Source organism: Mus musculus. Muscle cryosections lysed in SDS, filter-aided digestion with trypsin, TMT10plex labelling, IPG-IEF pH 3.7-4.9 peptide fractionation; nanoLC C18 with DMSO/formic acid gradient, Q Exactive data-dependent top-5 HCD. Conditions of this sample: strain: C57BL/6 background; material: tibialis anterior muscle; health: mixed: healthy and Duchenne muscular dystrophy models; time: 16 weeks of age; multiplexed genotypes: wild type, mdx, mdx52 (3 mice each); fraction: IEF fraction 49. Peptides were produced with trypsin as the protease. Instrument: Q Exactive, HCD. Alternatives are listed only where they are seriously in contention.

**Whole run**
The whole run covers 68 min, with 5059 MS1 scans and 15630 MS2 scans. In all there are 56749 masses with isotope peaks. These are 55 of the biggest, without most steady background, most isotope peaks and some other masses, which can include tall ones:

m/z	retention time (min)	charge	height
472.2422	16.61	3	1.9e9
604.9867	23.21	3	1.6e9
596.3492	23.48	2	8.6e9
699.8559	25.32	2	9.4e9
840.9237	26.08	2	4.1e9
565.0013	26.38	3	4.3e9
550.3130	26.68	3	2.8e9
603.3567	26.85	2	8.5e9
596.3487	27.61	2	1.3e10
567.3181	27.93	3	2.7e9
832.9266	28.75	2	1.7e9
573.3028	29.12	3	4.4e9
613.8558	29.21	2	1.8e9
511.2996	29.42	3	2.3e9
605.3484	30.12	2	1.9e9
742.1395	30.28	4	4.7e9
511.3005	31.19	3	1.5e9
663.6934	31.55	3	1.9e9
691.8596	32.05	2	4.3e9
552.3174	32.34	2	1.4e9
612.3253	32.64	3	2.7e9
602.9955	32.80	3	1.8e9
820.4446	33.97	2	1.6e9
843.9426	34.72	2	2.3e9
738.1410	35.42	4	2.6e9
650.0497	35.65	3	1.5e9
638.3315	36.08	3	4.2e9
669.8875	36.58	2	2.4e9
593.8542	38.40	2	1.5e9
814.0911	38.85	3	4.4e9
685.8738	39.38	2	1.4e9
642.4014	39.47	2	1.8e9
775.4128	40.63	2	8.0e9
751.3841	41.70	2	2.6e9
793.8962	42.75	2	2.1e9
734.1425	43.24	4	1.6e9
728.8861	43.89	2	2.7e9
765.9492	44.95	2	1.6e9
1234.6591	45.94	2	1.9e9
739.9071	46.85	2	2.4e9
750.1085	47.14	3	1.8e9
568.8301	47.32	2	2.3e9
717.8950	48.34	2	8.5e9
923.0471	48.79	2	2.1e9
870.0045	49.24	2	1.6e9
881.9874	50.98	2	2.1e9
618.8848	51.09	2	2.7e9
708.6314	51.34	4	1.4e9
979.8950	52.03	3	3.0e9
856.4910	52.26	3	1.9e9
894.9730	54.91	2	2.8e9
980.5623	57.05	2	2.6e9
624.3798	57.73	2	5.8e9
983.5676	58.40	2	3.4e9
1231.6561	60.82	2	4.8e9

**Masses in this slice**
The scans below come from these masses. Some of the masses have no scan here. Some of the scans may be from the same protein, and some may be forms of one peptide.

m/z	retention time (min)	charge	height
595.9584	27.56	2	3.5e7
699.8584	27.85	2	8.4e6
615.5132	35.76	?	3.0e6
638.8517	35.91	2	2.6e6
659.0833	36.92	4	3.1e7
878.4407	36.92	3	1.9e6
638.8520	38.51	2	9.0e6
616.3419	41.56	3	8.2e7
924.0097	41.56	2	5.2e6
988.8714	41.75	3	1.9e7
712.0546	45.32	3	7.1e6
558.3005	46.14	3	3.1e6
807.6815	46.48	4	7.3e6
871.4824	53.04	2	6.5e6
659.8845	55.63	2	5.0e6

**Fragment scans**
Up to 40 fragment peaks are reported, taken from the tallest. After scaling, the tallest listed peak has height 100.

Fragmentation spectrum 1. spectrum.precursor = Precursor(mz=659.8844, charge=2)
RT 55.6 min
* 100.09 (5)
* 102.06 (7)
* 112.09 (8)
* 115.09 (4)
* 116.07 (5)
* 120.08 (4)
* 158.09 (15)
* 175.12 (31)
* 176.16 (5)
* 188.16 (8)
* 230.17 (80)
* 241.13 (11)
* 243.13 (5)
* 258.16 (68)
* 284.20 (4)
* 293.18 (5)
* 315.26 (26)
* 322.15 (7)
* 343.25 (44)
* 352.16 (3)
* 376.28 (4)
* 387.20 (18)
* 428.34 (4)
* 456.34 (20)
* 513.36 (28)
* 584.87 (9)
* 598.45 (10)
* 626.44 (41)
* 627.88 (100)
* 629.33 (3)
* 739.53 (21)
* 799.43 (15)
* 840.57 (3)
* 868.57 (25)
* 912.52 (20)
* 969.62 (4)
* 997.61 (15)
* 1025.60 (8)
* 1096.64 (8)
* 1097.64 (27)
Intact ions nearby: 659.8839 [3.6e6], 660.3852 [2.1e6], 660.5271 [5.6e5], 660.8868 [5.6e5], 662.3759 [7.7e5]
Labelled peaks: 175.12: y1 | 322.15: y2 | 343.25: b1 | 456.34: b2 | 513.36: b3 | 626.44: b4 | 739.53: b5 | 868.57: b6 | 997.61: b7 | 158.09: y1-NH3 | 258.16: y2-CH4SO | 387.20: y3-CH4SO | 629.33: y5-CH4SO | 799.43: y7-CH4SO | 912.52: y8-CH4SO | 315.26: a1 | 428.34: a2 | 598.45: a4 | 840.57: a6 | 969.62: a7 | 627.88: p-CH4SO 2+ | 284.20: internal LGL | 102.06: immonium E | 112.09: immonium R-NH3 | 230.17: intact tag
Rank 1: [TMT6plex]-LLGLLEEM[Oxidation]R (prob. 99%)
From: Myosin-1 (Myh1, Q5SX40) (or a close relative)

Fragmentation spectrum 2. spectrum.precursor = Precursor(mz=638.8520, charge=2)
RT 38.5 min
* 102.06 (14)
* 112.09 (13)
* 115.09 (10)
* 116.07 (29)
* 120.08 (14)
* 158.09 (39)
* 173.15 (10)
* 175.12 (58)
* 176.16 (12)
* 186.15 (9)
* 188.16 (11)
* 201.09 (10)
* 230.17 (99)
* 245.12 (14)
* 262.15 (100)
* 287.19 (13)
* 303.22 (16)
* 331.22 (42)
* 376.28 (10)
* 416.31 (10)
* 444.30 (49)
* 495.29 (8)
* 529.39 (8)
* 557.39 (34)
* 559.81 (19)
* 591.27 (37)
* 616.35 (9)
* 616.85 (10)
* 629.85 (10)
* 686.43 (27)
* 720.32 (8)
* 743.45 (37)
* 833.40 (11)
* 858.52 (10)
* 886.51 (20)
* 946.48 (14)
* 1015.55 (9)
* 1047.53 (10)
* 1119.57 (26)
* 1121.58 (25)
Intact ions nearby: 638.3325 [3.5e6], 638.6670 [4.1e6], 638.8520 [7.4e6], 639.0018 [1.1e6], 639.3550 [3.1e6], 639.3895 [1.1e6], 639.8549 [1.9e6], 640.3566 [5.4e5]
Labelled peaks: 175.12: y1 | 262.15: y2 | 591.27: y5 | 720.32: y6 | 833.40: y7 | 946.48: y8 | 331.22: b1 | 444.30: b2 | 557.39: b3 | 686.43: b4 | 743.45: b5 | 886.51: b6 | 1015.55: b7 | 158.09: y1-NH3 | 245.12: y2-NH3 | 303.22: a1 | 416.31: a2 | 529.39: a3 | 858.52: a6 | 629.85: p-H2O 2+ | 201.09: internal GE[Methyl] | 102.06: immonium E | 112.09: immonium R-NH3 | 230.17: intact tag
Rank 1: [TMT6plex]-TLLEGE[Methyl]ESR (prob. 85%)
From: Keratin, type II cytoskeletal 1 (KRT1, P04264, Homo sapiens) (or a close relative), a common contaminant

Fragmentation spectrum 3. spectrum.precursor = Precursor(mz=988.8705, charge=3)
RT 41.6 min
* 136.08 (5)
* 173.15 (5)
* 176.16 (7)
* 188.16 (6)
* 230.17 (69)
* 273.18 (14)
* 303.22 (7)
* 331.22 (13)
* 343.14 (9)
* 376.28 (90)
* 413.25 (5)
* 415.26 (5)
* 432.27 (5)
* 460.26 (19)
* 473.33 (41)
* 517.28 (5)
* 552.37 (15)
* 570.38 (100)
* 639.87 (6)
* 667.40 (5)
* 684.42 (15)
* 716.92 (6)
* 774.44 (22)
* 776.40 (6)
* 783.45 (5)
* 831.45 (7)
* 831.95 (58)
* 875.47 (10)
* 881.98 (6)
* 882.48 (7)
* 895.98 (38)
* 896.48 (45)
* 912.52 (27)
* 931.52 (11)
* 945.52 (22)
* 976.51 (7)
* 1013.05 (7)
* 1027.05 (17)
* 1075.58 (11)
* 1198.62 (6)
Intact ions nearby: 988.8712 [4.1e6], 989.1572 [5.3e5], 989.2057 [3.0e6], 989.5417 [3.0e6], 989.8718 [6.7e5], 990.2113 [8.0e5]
Labelled peaks: 376.28: y1 | 473.33: y2 | 570.38: y3 | 684.42: y4 | 912.52: y6 | 331.22: b1 | 460.26: b2 | 517.28: b3 | 776.40: b6 | 875.47: b7 | 976.51: b8 | 1075.58: b9 | 716.92: b10 2+ | 774.44: b11 2+ | 831.95: b12 2+ | 895.98: b13 2+ | 945.52: b14 2+ | 1027.05: b15 2+ | 552.37: y3-H2O | 667.40: y4-NH3 | 303.22: a1 | 432.27: a2 | 343.14: internal PMN | 136.08: immonium Y | 230.17: intact tag | 896.48: b13 2+ iso1
Rank 1: [TMT6plex]-TEGGTTVTVK[TMT6plex]DDQVYPMNPPK[TMT6plex] (prob. 99%)
From: Myosin-1 (Myh1, Q5SX40)

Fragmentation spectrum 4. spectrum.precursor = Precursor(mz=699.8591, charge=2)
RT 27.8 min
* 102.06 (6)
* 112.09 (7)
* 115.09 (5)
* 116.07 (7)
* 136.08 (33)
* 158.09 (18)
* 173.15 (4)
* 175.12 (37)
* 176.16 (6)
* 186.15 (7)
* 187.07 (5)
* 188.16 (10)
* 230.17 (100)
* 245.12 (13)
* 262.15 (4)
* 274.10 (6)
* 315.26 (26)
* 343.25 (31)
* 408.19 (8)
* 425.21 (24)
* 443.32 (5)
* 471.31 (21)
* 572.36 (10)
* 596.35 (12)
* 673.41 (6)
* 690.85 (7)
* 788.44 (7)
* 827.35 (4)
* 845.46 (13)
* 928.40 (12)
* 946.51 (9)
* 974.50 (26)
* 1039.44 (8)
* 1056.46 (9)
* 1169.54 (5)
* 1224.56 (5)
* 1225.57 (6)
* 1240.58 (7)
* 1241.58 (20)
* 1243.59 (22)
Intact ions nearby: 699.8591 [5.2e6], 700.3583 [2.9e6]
Labelled peaks: 175.12: y1 | 262.15: y2 | 425.21: y3 | 827.35: y7 | 928.40: y8 | 1056.46: y9 | 343.25: b1 | 471.31: b2 | 572.36: b3 | 788.44: b5 | 845.46: b6 | 974.50: b7 | 158.09: y1-NH3 | 245.12: y2-NH3 | 408.19: y3-NH3 | 1039.44: y9-NH3 | 315.26: a1 | 443.32: a2 | 946.51: a7 | 690.85: p-H2O 2+ | 187.07: internal GE | 274.10: internal ESG | 102.06: immonium E | 112.09: immonium R-NH3 | 136.08: immonium Y | 230.17: intact tag
Rank 1: [TMT6plex]-LQTESGEYSR (prob. 99%)
From: Myosin-1 (Myh1, Q5SX40)

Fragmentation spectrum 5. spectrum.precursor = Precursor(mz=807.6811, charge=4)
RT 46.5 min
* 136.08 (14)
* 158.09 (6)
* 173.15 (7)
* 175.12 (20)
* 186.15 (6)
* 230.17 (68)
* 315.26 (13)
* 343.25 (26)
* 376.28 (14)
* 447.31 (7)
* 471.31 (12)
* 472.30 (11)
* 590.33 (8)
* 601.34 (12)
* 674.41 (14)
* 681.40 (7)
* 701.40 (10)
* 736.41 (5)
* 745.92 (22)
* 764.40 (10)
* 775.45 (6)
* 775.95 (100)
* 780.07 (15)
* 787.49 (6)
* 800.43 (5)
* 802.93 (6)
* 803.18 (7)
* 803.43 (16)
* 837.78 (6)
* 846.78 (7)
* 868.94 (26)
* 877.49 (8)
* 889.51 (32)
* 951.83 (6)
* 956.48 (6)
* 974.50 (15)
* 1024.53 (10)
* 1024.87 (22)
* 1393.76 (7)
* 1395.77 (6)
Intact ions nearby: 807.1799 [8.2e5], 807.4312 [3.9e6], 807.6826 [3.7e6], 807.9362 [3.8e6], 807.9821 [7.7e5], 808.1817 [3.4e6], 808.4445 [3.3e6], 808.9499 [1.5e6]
Labelled peaks: 175.12: y1 | 590.33: y5 | 889.51: y8 | 681.40: y10 2+ | 745.92: y11 2+ | 343.25: b1 | 471.31: b2 | 701.40: b4 | 974.50: b7 | 868.94: b13 2+ | 780.07: b16 3+ | 846.78: b18 3+ | 158.09: y1-NH3 | 956.48: b7-H2O | 315.26: a1 | 802.93: p-H2O 4+ | 803.18: p-NH3 4+ | 136.08: immonium Y | 230.17: intact tag | 803.43: p-NH3 4+ iso1
Rank 1: [TMT6plex]-LQTESGEYSRQLDEK[TMT6plex]DSLVSQLSR with an M+1 precursor (prob. 90%)
From: Myosin-1 (Myh1, Q5SX40)

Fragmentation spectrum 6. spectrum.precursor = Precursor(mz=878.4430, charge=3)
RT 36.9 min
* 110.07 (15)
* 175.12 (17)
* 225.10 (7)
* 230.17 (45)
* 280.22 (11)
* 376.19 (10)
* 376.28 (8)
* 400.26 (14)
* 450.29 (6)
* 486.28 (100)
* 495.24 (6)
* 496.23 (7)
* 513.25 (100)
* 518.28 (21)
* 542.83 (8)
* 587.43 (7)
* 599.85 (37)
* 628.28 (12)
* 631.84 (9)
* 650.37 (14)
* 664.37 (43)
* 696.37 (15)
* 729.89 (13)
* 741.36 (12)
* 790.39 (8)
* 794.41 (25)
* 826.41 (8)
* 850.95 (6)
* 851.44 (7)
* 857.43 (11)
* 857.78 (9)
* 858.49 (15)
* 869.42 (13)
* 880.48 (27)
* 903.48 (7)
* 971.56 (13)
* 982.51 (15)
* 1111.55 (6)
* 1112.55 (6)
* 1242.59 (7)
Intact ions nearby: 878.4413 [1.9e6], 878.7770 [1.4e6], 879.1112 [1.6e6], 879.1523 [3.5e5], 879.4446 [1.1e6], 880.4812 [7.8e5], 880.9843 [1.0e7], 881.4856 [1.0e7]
Labelled peaks: 175.12: y1 | 376.19: y3 | 513.25: y4 | 628.28: y5 | 741.36: y6 | 869.42: y7 | 982.51: y8 | 1111.55: y9 | 1242.59: y10 | 587.43: b1 | 518.28: b5 2+ | 631.84: b7 2+ | 696.37: b8 2+ | 826.41: b10 2+ | 495.24: y4-H2O | 496.23: y4-NH3 | 971.56: b5-CH4SO | 110.07: immonium H | 230.17: intact tag | 1112.55: y9 iso1
Rank 1: [TMT6plex]-K[TMT6plex]M[Oxidation]EGDLNEMEIQLN[Deamidated]HSNR (prob. 99%)
From: Myosin-1 (Myh1, Q5SX40) (or a close relative)

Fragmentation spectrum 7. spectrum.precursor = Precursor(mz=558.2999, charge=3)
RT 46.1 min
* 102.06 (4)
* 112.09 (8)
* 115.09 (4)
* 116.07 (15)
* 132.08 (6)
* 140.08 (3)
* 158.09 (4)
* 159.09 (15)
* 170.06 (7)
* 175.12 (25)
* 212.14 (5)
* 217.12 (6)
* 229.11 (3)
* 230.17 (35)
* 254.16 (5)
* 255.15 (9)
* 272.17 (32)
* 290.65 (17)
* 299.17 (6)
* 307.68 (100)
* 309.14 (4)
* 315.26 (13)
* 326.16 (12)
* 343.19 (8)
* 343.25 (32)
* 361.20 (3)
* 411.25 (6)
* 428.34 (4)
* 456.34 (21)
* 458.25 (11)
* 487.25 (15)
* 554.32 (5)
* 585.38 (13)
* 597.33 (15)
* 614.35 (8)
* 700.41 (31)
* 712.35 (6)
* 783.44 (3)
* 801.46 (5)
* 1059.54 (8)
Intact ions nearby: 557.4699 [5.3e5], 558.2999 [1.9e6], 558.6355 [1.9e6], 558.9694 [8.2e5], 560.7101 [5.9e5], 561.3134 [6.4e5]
Labelled peaks: 175.12: y1 | 272.17: y2 | 614.35: y4 | 307.68: y4 2+ | 487.25: y7 2+ | 343.25: b1 | 456.34: b2 | 585.38: b3 | 700.41: b4 | 801.46: b5 | 1059.54: b7 | 158.09: y1-NH3 | 254.16: y2-H2O | 255.15: y2-NH3 | 411.25: y3-NH3 | 597.33: y4-NH3 | 299.17: y4-NH3 2+ | 712.35: y5-NH3 | 783.44: b5-H2O | 315.26: a1 | 428.34: a2 | 343.19: internal WR | 102.06: immonium E | 112.09: immonium R-NH3 | 159.09: immonium W | 230.17: intact tag
Rank 1: [TMT6plex]-LIEDTE[Methyl]DWRPR (prob. 90%)
From: PDZ and LIM domain protein 5 (Pdlim5, Q8CI51)

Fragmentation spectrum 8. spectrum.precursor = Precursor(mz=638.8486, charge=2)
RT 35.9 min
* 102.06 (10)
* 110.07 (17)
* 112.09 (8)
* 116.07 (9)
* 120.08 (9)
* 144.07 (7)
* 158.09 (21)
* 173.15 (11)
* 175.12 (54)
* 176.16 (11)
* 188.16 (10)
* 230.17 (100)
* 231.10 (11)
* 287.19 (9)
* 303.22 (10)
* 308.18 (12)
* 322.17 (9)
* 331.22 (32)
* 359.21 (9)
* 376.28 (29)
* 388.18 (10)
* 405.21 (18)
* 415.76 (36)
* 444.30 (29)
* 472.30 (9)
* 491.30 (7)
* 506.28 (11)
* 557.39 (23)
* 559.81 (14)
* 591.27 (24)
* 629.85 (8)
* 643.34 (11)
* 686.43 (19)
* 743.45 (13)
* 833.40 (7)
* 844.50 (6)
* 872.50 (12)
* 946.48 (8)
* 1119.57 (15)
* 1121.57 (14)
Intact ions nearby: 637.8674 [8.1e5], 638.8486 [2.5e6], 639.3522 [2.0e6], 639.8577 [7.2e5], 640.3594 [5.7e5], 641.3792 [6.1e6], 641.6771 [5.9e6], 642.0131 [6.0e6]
Same precursor as scan 2, but 3 min earlier. A modification may sit on another residue here, which would move the fragments between the two sites. The peaks in common include that scan's b2, b3, b4, b5, y1, y5, y7 and y8.
Labelled peaks: 175.12: y1 | 405.21: y3 | 591.27: y5 | 833.40: y7 | 946.48: y8 | 331.22: b1 | 444.30: b2 | 557.39: b3 | 686.43: b4 | 743.45: b5 | 872.50: b6 | 158.09: y1-NH3 | 388.18: y3-NH3 | 303.22: a1 | 844.50: a6 | 629.85: p-H2O 2+ | 231.10: internal E[Methyl]S | 102.06: immonium E | 112.09: immonium R-NH3 | 230.17: intact tag
Rank 1: [TMT6plex]-TLLEGEE[Methyl]SR (prob. 85%)
From: Keratin, type II cytoskeletal 1 (KRT1, P04264, Homo sapiens) (or a close relative), a common contaminant

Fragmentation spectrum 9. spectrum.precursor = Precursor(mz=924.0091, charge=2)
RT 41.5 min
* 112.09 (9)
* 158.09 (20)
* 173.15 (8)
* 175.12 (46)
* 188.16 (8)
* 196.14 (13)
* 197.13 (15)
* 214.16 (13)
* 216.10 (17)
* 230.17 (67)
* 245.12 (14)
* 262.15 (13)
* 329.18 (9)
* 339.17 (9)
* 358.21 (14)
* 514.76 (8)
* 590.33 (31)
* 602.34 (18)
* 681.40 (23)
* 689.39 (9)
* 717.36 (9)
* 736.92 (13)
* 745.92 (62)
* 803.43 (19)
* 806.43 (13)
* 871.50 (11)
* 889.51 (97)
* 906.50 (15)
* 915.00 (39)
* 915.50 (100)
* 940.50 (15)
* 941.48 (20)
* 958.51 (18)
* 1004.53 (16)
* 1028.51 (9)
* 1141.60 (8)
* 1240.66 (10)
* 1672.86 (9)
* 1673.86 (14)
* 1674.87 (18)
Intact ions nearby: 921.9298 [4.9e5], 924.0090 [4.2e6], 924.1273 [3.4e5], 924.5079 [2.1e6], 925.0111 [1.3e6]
Labelled peaks: 175.12: y1 | 262.15: y2 | 590.33: y5 | 689.39: y6 | 889.51: y8 | 1004.53: y9 | 681.40: y10 2+ | 745.92: y11 2+ | 803.43: y12 2+ | 958.51: b6 | 158.09: y1-NH3 | 245.12: y2-NH3 | 358.21: y3-NH3 | 871.50: y8-H2O | 736.92: y11-H2O 2+ | 339.17: b3-H2O | 940.50: b6-H2O | 941.48: b6-NH3 | 1028.51: b7-NH3 | 514.76: b7-NH3 2+ | 1141.60: b8-NH3 | 1240.66: b9-NH3 | 214.16: a2 | 329.18: a3 | 915.00: p-H2O 2+ | 915.50: p-NH3 2+ | 216.10: internal SQ | 602.34: internal DEK[TMT6plex] | 717.36: internal DEK[TMT6plex]D | 112.09: immonium R-NH3 | 230.17: intact tag
Rank 1: QLDEK[TMT6plex]DSLVSQLSR (prob. 99%)
From: Myosin-1 (Myh1, Q5SX40)

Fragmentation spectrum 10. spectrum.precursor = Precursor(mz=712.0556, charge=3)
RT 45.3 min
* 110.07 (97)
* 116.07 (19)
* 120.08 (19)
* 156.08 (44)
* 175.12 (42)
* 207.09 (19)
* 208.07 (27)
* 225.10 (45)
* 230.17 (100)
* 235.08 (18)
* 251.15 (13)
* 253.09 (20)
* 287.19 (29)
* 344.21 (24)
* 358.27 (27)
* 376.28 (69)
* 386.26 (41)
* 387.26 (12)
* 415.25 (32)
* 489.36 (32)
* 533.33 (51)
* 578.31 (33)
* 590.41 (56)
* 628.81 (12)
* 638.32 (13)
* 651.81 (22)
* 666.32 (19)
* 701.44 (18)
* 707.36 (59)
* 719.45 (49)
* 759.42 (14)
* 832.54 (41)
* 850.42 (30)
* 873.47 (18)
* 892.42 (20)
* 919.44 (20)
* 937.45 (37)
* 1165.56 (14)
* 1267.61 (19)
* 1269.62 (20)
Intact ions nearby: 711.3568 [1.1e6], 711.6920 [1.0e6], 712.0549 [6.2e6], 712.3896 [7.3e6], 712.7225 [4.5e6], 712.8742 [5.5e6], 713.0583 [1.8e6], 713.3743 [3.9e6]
Labelled peaks: 376.28: y1 | 489.36: y2 | 590.41: y3 | 719.45: y4 | 832.54: y5 | 344.21: b1 | 415.25: b2 | 578.31: b3 | 707.36: b4 | 850.42: b5 | 937.45: b6 | 1165.56: b8 | 651.81: b9 2+ | 358.27: y1-H2O | 287.19: y3-NH3 2+ | 701.44: y4-H2O | 919.44: b6-H2O | 387.26: a2 | 225.10: internal DH-CO | 251.15: internal HL | 253.09: internal DH | 110.07: immonium H | 230.17: intact tag
Rank 1: [TMT6plex]-NAYEE[Methyl]SLDHLETLK[TMT6plex] (prob. 90%)
From: Myosin-1 (Myh1, Q5SX40)

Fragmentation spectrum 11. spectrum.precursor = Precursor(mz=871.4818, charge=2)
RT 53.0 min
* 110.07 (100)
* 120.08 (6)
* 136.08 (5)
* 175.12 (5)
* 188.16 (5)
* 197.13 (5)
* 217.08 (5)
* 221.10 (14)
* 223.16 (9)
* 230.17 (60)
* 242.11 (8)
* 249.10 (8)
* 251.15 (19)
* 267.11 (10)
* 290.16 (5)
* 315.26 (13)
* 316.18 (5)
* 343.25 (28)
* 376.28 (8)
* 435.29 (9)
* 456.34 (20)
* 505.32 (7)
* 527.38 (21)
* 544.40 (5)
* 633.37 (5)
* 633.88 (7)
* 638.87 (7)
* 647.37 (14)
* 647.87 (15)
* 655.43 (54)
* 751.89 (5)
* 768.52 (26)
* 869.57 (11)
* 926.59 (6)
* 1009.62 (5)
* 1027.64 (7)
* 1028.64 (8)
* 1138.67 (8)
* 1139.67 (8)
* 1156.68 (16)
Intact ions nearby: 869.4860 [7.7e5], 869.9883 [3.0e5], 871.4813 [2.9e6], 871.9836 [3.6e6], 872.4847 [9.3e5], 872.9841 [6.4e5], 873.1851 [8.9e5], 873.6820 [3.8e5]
Labelled peaks: 343.25: b1 | 456.34: b2 | 527.38: b3 | 655.43: b4 | 768.52: b5 | 869.57: b6 | 926.59: b7 | 1027.64: b8 | 1156.68: b9 | 647.37: b10 2+ | 217.08: y2-H2O | 1009.62: b8-H2O | 1138.67: b9-H2O | 315.26: a1 | 223.16: internal HL-CO | 249.10: internal EH-H2O | 251.15: internal HL | 267.11: internal EH | 110.07: immonium H | 230.17: intact tag | 647.87: b10 2+ iso1 | 1028.64: b8 iso1 | 1139.67: b9-H2O iso1
Rank 1: [TMT6plex]-ILAQITGTEHLTES (prob. 99%)
From: PDZ and LIM domain protein 5 (Pdlim5, Q8CI51)

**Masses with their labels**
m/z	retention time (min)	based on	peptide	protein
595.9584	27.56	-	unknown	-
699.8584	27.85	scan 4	[TMT6plex]-LQTESGEYSR	Myh1
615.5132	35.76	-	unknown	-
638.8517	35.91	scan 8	[TMT6plex]-TLLEGEE[Methyl]SR	KRT1 of Homo sapiens (or a close relative), a contaminant
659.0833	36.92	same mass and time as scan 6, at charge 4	[TMT6plex]-K[TMT6plex]M[Oxidation]EGDLNEMEIQLN[Deamidated]HSNR	Myh1 (or a close relative)
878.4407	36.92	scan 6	[TMT6plex]-K[TMT6plex]M[Oxidation]EGDLNEMEIQLN[Deamidated]HSNR	Myh1 (or a close relative)
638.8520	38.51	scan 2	[TMT6plex]-TLLEGE[Methyl]ESR	KRT1 of Homo sapiens (or a close relative), a contaminant
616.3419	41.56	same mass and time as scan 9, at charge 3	QLDEK[TMT6plex]DSLVSQLSR	Myh1
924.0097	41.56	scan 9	QLDEK[TMT6plex]DSLVSQLSR	Myh1
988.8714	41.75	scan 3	[TMT6plex]-TEGGTTVTVK[TMT6plex]DDQVYPMNPPK[TMT6plex]	Myh1
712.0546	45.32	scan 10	[TMT6plex]-NAYEE[Methyl]SLDHLETLK[TMT6plex]	Myh1
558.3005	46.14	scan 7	[TMT6plex]-LIEDTE[Methyl]DWRPR	Pdlim5
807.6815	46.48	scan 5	[TMT6plex]-LQTESGEYSRQLDEK[TMT6plex]DSLVSQLSR with an M+1 precursor	Myh1
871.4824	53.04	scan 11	[TMT6plex]-ILAQITGTEHLTES	Pdlim5
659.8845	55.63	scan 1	[TMT6plex]-LLGLLEEM[Oxidation]R	Myh1 (or a close relative)

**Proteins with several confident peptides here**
- Scans 1, 3, 4, 5, 6, 9 and 10: 7 peptides of Myosin-1 (Myh1, Q5SX40). These scans cover residues 64-84, 776-784, 1287-1310, 1493-1506 and 1624-1641 of its 1942 residues. 2 of the peptides could also come from a close relative.
- Scans 7 and 11: 2 peptides of PDZ and LIM domain protein 5 (Pdlim5, Q8CI51). These scans cover residues 264-274 and 285-298 of its 591 residues.